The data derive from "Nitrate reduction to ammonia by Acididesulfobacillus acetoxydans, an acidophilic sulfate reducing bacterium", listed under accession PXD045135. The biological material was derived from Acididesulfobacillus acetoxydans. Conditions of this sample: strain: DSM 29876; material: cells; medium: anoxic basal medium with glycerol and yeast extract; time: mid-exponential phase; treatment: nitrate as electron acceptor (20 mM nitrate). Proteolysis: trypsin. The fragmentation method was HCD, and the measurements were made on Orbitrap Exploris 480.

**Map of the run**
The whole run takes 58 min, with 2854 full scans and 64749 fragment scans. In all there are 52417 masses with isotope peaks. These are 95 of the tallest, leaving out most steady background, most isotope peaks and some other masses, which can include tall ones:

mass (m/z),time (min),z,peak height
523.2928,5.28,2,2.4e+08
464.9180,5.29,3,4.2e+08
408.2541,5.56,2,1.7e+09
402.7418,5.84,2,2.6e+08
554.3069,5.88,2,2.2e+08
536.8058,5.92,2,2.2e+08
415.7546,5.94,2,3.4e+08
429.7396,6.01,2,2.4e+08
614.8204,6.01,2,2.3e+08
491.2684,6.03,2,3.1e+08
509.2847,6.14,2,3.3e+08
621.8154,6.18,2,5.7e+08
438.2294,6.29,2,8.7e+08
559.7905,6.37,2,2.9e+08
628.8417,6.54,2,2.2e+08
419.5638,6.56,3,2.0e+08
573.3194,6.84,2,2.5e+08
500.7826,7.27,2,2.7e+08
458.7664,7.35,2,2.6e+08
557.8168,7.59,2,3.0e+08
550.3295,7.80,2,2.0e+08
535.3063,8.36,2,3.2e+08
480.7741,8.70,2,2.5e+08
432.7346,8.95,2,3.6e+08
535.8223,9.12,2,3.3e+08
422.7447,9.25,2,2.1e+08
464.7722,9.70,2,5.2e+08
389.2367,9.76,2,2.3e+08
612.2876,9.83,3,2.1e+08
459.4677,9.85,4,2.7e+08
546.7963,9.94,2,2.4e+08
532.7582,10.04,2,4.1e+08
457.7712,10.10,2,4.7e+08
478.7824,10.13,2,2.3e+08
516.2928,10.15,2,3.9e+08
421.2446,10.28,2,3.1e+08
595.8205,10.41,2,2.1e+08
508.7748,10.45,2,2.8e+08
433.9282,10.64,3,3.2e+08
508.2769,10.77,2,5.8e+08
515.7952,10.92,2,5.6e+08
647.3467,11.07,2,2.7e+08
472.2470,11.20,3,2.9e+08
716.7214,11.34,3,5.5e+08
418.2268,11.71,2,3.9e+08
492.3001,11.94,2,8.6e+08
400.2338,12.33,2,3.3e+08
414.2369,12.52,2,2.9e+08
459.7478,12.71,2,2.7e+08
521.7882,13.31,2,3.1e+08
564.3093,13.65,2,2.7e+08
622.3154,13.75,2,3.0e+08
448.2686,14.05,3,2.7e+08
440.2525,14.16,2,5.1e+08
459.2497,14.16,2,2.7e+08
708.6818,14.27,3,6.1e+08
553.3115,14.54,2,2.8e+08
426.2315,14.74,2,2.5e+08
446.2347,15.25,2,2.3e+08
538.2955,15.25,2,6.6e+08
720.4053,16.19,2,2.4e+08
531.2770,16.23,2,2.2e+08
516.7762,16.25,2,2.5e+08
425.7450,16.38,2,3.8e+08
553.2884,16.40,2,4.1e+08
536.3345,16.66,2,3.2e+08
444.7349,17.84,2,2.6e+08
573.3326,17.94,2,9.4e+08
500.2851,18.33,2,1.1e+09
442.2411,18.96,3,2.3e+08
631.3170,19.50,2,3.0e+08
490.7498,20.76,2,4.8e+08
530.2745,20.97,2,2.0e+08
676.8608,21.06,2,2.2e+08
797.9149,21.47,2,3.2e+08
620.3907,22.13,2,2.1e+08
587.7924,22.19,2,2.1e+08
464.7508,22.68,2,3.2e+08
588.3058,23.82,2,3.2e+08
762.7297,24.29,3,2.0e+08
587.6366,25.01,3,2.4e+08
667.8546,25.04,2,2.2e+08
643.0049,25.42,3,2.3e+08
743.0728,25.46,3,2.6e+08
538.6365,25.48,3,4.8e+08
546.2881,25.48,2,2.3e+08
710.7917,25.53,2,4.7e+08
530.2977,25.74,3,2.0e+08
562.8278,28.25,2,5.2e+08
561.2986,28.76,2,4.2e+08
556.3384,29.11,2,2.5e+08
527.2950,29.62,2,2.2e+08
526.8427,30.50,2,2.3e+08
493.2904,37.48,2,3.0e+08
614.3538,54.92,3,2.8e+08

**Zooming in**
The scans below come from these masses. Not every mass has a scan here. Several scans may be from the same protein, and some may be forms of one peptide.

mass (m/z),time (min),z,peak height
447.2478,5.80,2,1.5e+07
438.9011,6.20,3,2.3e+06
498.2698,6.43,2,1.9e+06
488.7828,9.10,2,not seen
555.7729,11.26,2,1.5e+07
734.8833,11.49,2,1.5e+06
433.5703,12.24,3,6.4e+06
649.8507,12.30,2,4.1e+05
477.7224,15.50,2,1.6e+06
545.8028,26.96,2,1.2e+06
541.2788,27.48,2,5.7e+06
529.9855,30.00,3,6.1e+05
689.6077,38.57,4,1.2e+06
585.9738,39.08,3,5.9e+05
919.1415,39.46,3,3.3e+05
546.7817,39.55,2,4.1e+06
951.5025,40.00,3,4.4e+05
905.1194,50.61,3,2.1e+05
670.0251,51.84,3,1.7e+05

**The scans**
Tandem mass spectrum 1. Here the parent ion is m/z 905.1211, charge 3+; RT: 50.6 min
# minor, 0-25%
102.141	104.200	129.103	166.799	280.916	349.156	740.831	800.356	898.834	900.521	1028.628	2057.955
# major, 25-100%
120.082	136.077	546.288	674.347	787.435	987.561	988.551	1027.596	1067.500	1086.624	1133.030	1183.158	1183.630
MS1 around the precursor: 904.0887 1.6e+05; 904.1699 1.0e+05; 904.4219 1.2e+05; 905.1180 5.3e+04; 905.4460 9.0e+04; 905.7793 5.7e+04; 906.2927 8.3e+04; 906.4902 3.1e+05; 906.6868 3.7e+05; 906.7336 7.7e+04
Ions assigned:
987.561 → y(8)
674.347 → y(5)
1086.624 → y(9)
787.435 → y(6)
136.077 → imm. Y
120.082 → imm. F
546.288 → y(4)
900.521 → y(7)
740.831 → b(14)²⁺
349.156 → b(3)
Peptide matches:
  YGQDNAGSKMGLEEFVSLIQEEIR 90%

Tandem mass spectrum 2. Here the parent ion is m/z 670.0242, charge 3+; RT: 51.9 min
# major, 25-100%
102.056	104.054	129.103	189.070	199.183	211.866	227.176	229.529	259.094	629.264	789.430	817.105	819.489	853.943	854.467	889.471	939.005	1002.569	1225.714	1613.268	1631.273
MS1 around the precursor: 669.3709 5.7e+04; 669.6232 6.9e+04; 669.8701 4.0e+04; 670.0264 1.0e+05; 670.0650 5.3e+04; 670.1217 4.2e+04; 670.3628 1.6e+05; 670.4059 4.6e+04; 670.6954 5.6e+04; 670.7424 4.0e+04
Ions assigned:
104.054 → imm. M
939.005 → y(16)²⁺
853.943 → y(14)²⁺
129.103 → y(1)-H2O
1002.569 → y(8)
789.430 → y(13)²⁺
189.070 → b(2)
227.176 → internal LI
889.471 → y(7)
259.094 → internal EE
102.056 → imm. E
Peptide matches:
  MGLEEFVSLIQEEIRSK 90%

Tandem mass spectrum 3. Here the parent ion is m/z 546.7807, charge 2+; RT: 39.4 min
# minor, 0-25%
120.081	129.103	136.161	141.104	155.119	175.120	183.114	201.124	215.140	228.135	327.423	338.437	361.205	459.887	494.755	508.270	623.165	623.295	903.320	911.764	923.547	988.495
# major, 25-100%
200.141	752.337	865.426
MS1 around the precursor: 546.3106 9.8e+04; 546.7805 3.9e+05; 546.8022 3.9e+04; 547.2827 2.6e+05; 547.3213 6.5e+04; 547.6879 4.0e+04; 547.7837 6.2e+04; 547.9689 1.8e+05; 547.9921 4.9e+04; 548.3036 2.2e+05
Ions assigned:
865.426 → y(6)
200.141 → a(2)
752.337 → y(5)
623.295 → y(4)
508.270 → y(3)
228.135 → b(2)
175.120 → y(1)
120.081 → imm. F
361.205 → y(2)
Peptide matches:
  NILEDFWR 99%

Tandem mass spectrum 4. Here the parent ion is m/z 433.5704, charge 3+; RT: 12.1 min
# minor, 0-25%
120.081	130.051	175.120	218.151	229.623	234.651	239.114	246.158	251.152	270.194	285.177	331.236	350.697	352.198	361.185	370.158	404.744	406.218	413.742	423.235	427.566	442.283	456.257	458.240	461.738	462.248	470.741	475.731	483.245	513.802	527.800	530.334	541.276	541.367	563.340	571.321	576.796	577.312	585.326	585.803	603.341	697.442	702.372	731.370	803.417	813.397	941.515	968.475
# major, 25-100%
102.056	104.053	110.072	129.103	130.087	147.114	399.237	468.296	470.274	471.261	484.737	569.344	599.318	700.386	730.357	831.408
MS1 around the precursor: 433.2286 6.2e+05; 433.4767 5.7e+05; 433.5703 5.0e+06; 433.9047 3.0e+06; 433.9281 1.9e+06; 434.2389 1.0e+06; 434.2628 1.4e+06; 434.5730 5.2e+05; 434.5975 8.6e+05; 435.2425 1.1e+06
Ions assigned:
599.318 → b(5)
569.344 → y(5)
129.103 → y(1)-H2O
470.274 → b(4)
110.072 → imm. H
104.053 → imm. M
130.087 → y(1)-NH3
102.056 → imm. E
147.114 → y(1)
399.237 → b(3)
484.737 → b(8)²⁺
831.408 → b(7)
700.386 → y(6)
468.296 → y(4)
730.357 → b(6)
331.236 → y(3)
427.566 → precursor-H2O³⁺
571.321 → a(5)
218.151 → y(2)
251.152 → internal HL
234.651 → y(4)²⁺
442.283 → a(4)
475.731 → b(8)-H2O²⁺
352.198 → internal THL
813.397 → b(7)-H2O
270.194 → b(2)
239.114 → internal TH
576.796 → b(10)²⁺
423.235 → internal THLA
285.177 → y(5)²⁺
350.697 → y(6)²⁺
803.417 → a(7)
370.158 → internal MTH
541.276 → b(9)²⁺
483.245 → internal MTHL
968.475 → b(8)
Peptide matches:
  RLEAEMTHLAK 99%
Probable second peptide in the scan: IREGLKEDIVK/3 at m/z 433.93, with b(4) 456.257, y(5) 603.341, b(6) 697.442, b(8) 941.515

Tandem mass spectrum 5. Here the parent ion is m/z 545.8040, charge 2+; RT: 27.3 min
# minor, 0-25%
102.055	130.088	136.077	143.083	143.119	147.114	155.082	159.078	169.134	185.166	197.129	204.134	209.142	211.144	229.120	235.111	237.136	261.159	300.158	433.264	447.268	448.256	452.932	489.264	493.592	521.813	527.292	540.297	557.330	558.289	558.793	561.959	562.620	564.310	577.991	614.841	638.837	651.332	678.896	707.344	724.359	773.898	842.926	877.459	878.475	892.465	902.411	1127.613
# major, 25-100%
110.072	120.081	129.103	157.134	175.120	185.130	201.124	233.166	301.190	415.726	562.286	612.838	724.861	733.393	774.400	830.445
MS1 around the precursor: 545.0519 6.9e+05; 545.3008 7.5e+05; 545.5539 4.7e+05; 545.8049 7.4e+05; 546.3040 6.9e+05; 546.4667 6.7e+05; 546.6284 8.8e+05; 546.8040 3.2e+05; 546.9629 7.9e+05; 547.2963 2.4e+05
Ions assigned:
415.726 → y(8)²⁺
830.445 → y(8)
120.081 → imm. F
129.103 → y(1)-H2O
233.166 → a(2)
733.393 → y(7)
301.190 → y(3)
147.114 → y(1)
489.264 → y(9)²⁺
448.256 → y(4)
261.159 → b(2)
102.055 → imm. E
130.088 → y(1)-NH3
Peptide matches:
  IFPGEVFGPK 99%

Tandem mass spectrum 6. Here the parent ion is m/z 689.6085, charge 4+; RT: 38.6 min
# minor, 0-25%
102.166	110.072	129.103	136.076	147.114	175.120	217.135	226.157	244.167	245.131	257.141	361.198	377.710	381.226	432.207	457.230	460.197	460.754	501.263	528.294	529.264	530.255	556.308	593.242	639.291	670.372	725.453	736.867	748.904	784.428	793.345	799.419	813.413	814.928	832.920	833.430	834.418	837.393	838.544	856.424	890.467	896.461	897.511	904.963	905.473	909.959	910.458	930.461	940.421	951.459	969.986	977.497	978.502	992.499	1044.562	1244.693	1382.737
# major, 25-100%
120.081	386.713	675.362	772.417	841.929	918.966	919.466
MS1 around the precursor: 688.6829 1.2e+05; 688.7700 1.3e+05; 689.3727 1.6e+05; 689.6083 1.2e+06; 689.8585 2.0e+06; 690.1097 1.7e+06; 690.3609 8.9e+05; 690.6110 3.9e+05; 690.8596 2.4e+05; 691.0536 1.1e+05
Ions assigned:
120.081 → imm. F
386.713 → y(6)²⁺
772.417 → y(6)
919.466 → y(7)
918.966 → b(17)²⁺
841.929 → b(15)²⁺
675.362 → y(5)
129.103 → y(1)-H2O
244.167 → y(2)
528.294 → y(4)
110.072 → imm. H
992.499 → b(18)²⁺
748.904 → b(13)²⁺
217.135 → internal FP-CO
813.413 → b(14)²⁺
784.428 → b(7)
910.458 → b(17)-NH3²⁺
432.207 → internal FFH
897.511 → b(8)
909.959 → b(17)-H2O²⁺
381.226 → y(3)
245.131 → internal FP
1244.693 → b(11)
556.308 → b(5)
890.467 → b(16)²⁺
833.430 → b(15)-NH3²⁺
226.157 → y(2)-H2O
1044.562 → b(9)
856.424 → y(15)²⁺
977.497 → y(17)-H2O²⁺
832.920 → b(15)-H2O²⁺
147.114 → y(1)
Peptide matches:
  KLGQELDLFSLHDEGPGFPFFHPK 99%

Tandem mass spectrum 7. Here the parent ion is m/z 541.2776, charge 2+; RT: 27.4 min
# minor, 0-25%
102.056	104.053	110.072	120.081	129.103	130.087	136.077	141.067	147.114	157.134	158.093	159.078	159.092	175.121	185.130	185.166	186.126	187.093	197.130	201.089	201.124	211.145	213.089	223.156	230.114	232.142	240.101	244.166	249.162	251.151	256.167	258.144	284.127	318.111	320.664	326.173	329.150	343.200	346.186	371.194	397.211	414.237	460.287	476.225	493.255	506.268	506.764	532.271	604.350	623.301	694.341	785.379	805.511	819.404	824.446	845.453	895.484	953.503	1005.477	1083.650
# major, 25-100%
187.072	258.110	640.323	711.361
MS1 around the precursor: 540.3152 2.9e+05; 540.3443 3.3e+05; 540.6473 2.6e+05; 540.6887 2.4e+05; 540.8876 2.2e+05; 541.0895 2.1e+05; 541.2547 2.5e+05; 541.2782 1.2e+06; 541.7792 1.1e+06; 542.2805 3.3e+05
Ions assigned:
711.361 → y(6)
640.323 → y(5)
258.110 → b(3)
187.072 → b(2)
493.255 → y(4)
824.446 → y(7)
895.484 → y(8)
159.078 → a(2)
157.134 → internal AL-CO
185.130 → internal AL
120.081 → imm. F
346.186 → y(3)
175.121 → y(1)
371.194 → b(4)
343.200 → a(4)
102.056 → imm. E
232.142 → y(2)
201.089 → internal EA
256.167 → internal ALA
320.664 → y(5)²⁺
532.271 → precursor-H2O²⁺
240.101 → b(3)-H2O
230.114 → a(3)
476.225 → y(4)-NH3
694.341 → y(6)-NH3
623.301 → y(5)-NH3
158.093 → y(1)-NH3
Peptide matches:
  GEALAFFNGR 99%

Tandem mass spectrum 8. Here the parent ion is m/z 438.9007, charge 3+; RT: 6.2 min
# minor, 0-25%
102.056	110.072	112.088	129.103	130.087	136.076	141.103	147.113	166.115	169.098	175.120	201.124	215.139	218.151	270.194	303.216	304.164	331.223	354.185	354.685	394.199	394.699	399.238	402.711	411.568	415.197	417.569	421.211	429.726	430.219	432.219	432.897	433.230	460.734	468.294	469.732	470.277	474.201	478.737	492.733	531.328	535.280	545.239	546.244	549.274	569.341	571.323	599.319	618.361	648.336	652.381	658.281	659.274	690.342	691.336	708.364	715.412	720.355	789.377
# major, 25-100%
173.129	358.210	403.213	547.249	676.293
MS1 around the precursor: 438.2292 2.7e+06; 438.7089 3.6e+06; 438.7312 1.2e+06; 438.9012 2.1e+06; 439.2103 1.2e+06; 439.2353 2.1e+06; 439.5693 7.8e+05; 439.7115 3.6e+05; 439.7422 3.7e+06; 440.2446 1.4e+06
Compared with scan 4, this peptide measures about 15.99 Da heavier. Recurring here: that scan's b(2), b(3), b(4), b(5), y(1), y(2), y(4) and y(5). Shifted by that mass, divided by the ion's charge: that scan's b(8)²⁺ to 492.733, b(9)²⁺ to 549.274.
Ions assigned:
201.124 → y(2)-NH3
129.103 → y(1)-H2O
417.569 → precursor-CH4SO³⁺
599.319 → b(5)
470.277 → b(4)
102.056 → imm. E
110.072 → imm. H
147.113 → y(1)
130.087 → y(1)-NH3
433.230 → precursor-NH3³⁺
399.238 → b(3)
492.733 → b(8)²⁺
569.341 → y(5)
432.897 → precursor-H2O³⁺
112.088 → imm. R-NH3
468.294 → y(4)
218.151 → y(2)
549.274 → b(9)²⁺
571.323 → a(5)
270.194 → b(2)
652.381 → y(6)-CH4SO
415.197 → b(7)-H2O²⁺
Peptide matches:
  RLEAEM(+15.99)THLAK 99%
Probable second peptide in the scan: SLEDQER/2 at m/z 438.71, with y(1) 175.120, y(2) 304.164, y(3) 432.219, y(4) 547.249, y(5) 676.293, y(6) 789.377

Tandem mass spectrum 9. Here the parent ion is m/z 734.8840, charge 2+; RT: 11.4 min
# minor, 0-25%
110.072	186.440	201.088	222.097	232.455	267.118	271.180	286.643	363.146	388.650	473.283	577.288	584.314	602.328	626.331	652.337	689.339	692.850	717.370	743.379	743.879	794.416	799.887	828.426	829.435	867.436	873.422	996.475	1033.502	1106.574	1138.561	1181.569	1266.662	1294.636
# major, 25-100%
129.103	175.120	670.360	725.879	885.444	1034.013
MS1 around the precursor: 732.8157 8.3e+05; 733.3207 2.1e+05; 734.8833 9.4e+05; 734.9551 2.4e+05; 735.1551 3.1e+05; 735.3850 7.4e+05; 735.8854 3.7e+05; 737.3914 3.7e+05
Ions assigned:
725.879 → precursor-H2O²⁺
175.120 → y(1)
670.360 → y(13)²⁺
885.444 → y(8)
867.436 → b(9)
1138.561 → y(11)-NH3
602.328 → y(5)
473.283 → y(4)
1294.636 → b(13)
201.088 → b(2)
584.314 → b(6)
626.331 → y(12)-NH3²⁺
996.475 → b(10)
1181.569 → b(12)
271.180 → y(2)-NH3
828.426 → y(7)
Peptide matches:
  EALGGRGPEENALR 99%

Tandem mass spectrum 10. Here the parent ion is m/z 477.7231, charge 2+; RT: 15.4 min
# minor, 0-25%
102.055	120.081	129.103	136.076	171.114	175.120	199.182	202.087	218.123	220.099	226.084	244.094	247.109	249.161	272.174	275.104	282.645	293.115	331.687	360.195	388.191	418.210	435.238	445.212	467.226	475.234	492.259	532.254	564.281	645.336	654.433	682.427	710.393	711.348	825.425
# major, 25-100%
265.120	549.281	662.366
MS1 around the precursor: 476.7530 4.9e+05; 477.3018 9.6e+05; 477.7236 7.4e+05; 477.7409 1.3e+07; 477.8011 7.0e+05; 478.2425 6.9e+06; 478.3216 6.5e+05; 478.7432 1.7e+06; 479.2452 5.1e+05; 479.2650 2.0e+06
Ions assigned:
136.076 → imm. Y
564.281 → y(4)
175.120 → y(1)
120.081 → imm. F
467.226 → y(3)
102.055 → a(1)
282.645 → y(4)²⁺
711.348 → y(5)
244.094 → b(2)
226.084 → b(2)-H2O
Peptide matches:
  ENFPYER 90%
Probable second peptide in the scan: EYLGGPYR/2 at m/z 477.74, with b(2) 293.115, y(3) 435.238, y(4) 492.259, y(5) 549.281, y(6) 662.366, y(7) 825.425

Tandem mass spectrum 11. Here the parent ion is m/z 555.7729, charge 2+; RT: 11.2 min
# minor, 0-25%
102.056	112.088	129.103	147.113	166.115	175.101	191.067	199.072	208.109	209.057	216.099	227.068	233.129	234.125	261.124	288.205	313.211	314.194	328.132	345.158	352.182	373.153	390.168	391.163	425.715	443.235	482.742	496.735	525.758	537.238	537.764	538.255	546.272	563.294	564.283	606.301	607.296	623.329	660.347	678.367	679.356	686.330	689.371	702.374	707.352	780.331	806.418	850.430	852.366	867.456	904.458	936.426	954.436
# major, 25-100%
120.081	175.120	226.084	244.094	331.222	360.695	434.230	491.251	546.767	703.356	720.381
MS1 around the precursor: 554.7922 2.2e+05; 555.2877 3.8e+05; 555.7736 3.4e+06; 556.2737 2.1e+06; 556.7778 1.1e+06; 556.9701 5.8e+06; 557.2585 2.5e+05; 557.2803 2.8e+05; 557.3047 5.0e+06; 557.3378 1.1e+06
Relative to scan 10, the neutral mass is about 156.10 Da heavier. The peaks in common include that scan's b(2) and y(1). Shifted by that mass, divided by the ion's charge: scan 10's y(3) to 623.329 (y(4) here), y(4) to 720.381 (y(5) here), y(4)²⁺ to 360.695 (y(5)²⁺ here), y(5) to 867.456 (y(6) here).
Ions assigned:
546.767 → precursor-H2O²⁺
703.356 → y(5)-NH3
244.094 → b(2)
491.251 → y(7)²⁺
720.381 → y(5)
175.120 → y(1)
120.081 → imm. F
360.695 → y(5)²⁺
331.222 → y(2)
434.230 → y(6)²⁺
226.084 → b(2)-H2O
352.182 → y(5)-NH3²⁺
606.301 → y(4)-NH3
936.426 → b(7)
390.168 → internal PYE
850.430 → y(6)-NH3
112.088 → imm. R-NH3
425.715 → y(6)-NH3²⁺
102.056 → a(1)
391.163 → b(3)
546.272 → internal PYER
313.211 → y(2)-H2O
482.742 → y(7)-NH3²⁺
373.153 → b(3)-H2O
443.235 → y(3)-NH3
314.194 → y(2)-NH3
623.329 → y(4)
261.124 → internal PY
867.456 → y(6)
216.099 → a(2)
780.331 → b(6)
227.068 → b(2)-NH3
233.129 → internal PY-CO
537.238 → internal FPYE
702.374 → y(5)-H2O
Peptide matches:
  ENFPYERR 99%

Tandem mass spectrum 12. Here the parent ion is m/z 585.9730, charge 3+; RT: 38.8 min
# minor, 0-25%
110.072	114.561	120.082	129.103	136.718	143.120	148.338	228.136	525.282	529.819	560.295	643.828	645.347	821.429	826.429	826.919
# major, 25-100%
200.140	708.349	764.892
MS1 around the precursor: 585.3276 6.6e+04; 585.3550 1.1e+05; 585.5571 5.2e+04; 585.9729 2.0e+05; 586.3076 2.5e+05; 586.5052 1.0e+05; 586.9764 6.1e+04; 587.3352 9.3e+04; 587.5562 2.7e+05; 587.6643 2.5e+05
Ions assigned:
764.892 → y(11)²⁺
200.140 → a(2)
708.349 → y(10)²⁺
228.136 → b(2)
643.828 → y(9)²⁺
110.072 → imm. H
120.082 → imm. F
821.429 → y(12)²⁺
Peptide matches:
  NILEDFWRLEHQR 90%

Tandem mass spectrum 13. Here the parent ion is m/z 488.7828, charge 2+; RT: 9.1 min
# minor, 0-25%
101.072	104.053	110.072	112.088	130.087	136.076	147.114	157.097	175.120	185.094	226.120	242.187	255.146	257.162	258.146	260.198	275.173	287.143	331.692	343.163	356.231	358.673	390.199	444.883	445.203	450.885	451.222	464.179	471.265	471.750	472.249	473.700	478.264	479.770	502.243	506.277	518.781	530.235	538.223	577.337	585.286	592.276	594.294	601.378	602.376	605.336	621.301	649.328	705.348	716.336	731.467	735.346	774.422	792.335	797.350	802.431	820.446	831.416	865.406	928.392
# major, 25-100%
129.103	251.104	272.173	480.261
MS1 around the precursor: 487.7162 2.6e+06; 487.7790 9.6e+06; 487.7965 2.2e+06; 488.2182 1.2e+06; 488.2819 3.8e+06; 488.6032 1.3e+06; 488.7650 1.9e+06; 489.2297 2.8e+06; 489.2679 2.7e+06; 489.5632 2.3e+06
Ions assigned: none
Peptide matches: no peptide assigned

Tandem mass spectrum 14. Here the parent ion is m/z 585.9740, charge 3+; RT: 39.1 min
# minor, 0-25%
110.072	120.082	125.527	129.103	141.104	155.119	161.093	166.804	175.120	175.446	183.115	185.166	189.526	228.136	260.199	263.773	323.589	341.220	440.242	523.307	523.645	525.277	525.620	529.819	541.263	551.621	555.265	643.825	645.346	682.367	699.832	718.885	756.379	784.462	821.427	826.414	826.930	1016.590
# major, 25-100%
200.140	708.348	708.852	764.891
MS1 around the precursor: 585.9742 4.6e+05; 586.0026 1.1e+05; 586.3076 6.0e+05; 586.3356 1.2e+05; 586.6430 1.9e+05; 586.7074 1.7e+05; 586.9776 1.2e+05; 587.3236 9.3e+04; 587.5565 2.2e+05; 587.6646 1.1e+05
The same precursor as scan 12 and at about the same time. Shared peaks include that scan's b(2), y(9)²⁺, y(10)²⁺, y(11)²⁺ and y(12)²⁺.
Ions assigned:
764.891 → y(11)²⁺
200.140 → a(2)
708.852 → y(10)²⁺ 13C
708.348 → y(10)²⁺
643.825 → y(9)²⁺
175.120 → y(1)
110.072 → imm. H
228.136 → b(2)
440.242 → y(3)
120.082 → imm. F
821.427 → y(12)²⁺
682.367 → y(5)
756.379 → y(11)-NH3²⁺
699.832 → y(10)-NH3²⁺
341.220 → b(3)
Peptide matches:
  NILEDFWRLEHQR 99%

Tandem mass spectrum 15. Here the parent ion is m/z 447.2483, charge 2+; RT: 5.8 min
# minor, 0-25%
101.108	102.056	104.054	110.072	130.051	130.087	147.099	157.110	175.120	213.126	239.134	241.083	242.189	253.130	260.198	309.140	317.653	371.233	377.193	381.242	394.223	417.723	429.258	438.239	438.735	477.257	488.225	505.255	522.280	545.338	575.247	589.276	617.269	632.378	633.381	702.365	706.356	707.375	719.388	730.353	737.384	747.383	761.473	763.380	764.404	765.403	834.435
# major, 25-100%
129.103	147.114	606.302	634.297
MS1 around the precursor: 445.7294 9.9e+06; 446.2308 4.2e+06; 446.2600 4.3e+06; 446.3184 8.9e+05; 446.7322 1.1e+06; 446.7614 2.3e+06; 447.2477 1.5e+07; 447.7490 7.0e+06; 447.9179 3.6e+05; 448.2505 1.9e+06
Ions assigned:
634.297 → b(5)
147.114 → y(1)
129.103 → y(1)-H2O
606.302 → a(5)
747.383 → b(6)
505.255 → b(4)
260.198 → y(2)
130.087 → y(1)-NH3
719.388 → a(6)
102.056 → imm. E
438.735 → precursor-NH3²⁺
253.130 → b(4)²⁺
617.269 → b(5)-NH3
377.193 → b(3)
438.239 → precursor-H2O²⁺
317.653 → b(5)²⁺
477.257 → a(4)
242.189 → y(2)-H2O
488.225 → b(4)-NH3
309.140 → b(5)-NH3²⁺
371.233 → y(3)-H2O
737.384 → y(6)
730.353 → b(6)-NH3
101.108 → imm. K
Peptide matches:
  RGYQEIK 95%

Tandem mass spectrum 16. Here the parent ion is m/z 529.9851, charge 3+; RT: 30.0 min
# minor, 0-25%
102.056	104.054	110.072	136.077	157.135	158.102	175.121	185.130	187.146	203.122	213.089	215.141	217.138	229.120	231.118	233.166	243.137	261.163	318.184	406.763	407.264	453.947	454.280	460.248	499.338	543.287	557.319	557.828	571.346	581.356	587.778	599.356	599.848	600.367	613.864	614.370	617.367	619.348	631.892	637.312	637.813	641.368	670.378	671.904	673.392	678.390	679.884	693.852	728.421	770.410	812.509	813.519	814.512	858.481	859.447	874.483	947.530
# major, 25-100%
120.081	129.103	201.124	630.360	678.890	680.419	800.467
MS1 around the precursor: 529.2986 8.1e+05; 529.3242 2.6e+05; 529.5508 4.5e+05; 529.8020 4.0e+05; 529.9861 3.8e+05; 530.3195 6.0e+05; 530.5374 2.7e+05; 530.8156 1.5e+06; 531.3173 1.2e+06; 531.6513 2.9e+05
Ions assigned:
680.419 → y(12)²⁺
201.124 → a(2)
175.121 → y(1)
454.280 → y(12)³⁺ 13C
453.947 → y(12)³⁺
102.056 → imm. E
110.072 → imm. H
671.904 → y(12)-NH3²⁺
229.120 → b(2)
581.356 → y(5)
631.892 → y(11)²⁺
Peptide matches:
  DLPLRLGELGLVHR 60%

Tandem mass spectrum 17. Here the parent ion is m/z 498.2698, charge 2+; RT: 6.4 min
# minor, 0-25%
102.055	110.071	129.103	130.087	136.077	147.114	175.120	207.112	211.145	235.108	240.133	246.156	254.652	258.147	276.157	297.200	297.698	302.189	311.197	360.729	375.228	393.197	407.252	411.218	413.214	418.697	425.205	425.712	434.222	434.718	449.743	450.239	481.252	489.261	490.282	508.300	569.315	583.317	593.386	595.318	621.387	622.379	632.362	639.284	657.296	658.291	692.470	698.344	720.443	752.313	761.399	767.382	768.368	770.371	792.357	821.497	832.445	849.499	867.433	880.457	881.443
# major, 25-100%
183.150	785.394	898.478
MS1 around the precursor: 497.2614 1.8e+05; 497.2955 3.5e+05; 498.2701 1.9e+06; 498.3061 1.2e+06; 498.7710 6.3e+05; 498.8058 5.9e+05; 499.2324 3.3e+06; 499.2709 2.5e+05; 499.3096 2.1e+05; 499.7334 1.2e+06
Ions assigned:
785.394 → y(6)
183.150 → a(2)
898.478 → y(7)
129.103 → y(1)-H2O
147.114 → y(1)
489.261 → precursor-H2O²⁺
258.147 → y(2)-H2O
211.145 → b(2)
276.157 → y(2)
130.087 → y(1)-NH3
449.743 → y(7)²⁺
767.382 → y(6)-H2O
768.368 → y(6)-NH3
569.315 → y(4)
110.071 → imm. H
583.317 → b(5)
102.055 → imm. E
881.443 → y(7)-NH3
393.197 → y(6)²⁺
413.214 → y(3)
Peptide matches:
  PISERHEK 99%

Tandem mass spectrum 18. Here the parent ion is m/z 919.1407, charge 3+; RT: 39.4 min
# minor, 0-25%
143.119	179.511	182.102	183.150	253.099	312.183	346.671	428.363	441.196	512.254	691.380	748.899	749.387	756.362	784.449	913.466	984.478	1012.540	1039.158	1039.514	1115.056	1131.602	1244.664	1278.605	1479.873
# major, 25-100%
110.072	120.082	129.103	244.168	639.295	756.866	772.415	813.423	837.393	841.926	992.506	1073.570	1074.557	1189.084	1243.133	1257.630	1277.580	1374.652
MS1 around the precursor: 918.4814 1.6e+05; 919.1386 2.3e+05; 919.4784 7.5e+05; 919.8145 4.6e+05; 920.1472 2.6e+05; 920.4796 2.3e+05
The same neutral mass as scan 6, at another charge. The peaks in common include scan 6's b(13)²⁺, b(14)²⁺, b(15)²⁺, b(18)²⁺, y(2) and y(6).
Ions assigned:
129.103 → y(1)-H2O
110.072 → imm. H
244.168 → y(2)
1073.570 → y(9)
992.506 → b(18)²⁺
841.926 → b(15)²⁺
1257.630 → y(22)²⁺
756.866 → y(13)²⁺ 13C
813.423 → b(14)²⁺
1374.652 → y(12)
120.082 → imm. F
772.415 → y(6)
748.899 → b(13)²⁺
756.362 → y(13)²⁺
913.466 → precursor-NH3³⁺
1131.602 → b(10)
691.380 → b(12)²⁺
Peptide matches:
  KLGQELDLFSLHDEGPGFPFFHPK 90%

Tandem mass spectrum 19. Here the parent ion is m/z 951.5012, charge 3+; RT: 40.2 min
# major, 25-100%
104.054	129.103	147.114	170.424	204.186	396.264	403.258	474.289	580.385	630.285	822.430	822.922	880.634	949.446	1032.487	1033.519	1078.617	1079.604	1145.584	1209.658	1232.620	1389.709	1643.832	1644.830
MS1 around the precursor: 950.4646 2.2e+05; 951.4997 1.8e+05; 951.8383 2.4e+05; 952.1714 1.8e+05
Ions assigned:
1232.620 → y(10)
1644.830 → y(15) 13C
1078.617 → b(11)
822.430 → y(15)²⁺
129.103 → y(1)-H2O
1209.658 → b(12)
580.385 → b(6)
396.264 → internal IKGP
1145.584 → y(9)
1643.832 → y(15)
104.054 → imm. M
147.114 → y(1)
474.289 → b(10)²⁺
1032.487 → y(8)
403.258 → b(8)²⁺
Peptide matches:
  AIKGPIPQAAMMPTGGVSLDNVEEWIK 90%

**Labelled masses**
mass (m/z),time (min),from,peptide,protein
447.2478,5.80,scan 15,RGYQEIK,thrS
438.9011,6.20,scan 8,RLEAEM(+15.99)THLAK,thrS
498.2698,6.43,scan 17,PISERHEK,thrS
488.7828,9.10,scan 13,unknown,-
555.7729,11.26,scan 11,ENFPYERR,thrS
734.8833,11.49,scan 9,EALGGRGPEENALR,Transcriptional regulator CtsR (A0A8S0X3F1)
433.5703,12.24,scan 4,RLEAEMTHLAK,thrS
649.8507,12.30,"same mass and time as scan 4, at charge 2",RLEAEMTHLAK,thrS
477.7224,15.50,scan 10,ENFPYER,thrS
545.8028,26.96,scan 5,IFPGEVFGPK,2-dehydro-3-deoxy-phosphogluconate aldolase (A0A8S0X7E2)
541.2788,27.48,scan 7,GEALAFFNGR,thrS
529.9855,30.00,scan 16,DLPLRLGELGLVHR (uncertain),"thrS, if the peptide is right"
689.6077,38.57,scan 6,KLGQELDLFSLHDEGPGFPFFHPK,thrS
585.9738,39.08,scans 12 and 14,NILEDFWRLEHQR,thrS
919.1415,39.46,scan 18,KLGQELDLFSLHDEGPGFPFFHPK,thrS
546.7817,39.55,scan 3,NILEDFWR,thrS
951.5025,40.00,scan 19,AIKGPIPQAAMMPTGGVSLDNVEEWIK,2-dehydro-3-deoxy-phosphogluconate aldolase (A0A8S0X7E2)
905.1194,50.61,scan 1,YGQDNAGSKMGLEEFVSLIQEEIR,thrS
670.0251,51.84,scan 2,MGLEEFVSLIQEEIRSK,thrS

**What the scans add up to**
- Scans 1, 2, 3, 4, 6, 7, 8, 10, 11, 12, 14, 15, 17 and 18: 11 peptides of Threonine--tRNA ligase (thrS, A0A8S0Y1T8). These scans cover residues 119-137, 142-151, 245-268, 274-293, 544-551 and 609-634 of its 644 residues. Scan 16 may belong here too.
- Scans 5 and 19: 2 peptides of 2-dehydro-3-deoxy-phosphogluconate aldolase (DEACI_0491, A0A8S0X7E2). These scans cover residues 135-144 and 148-174 of its 215 residues.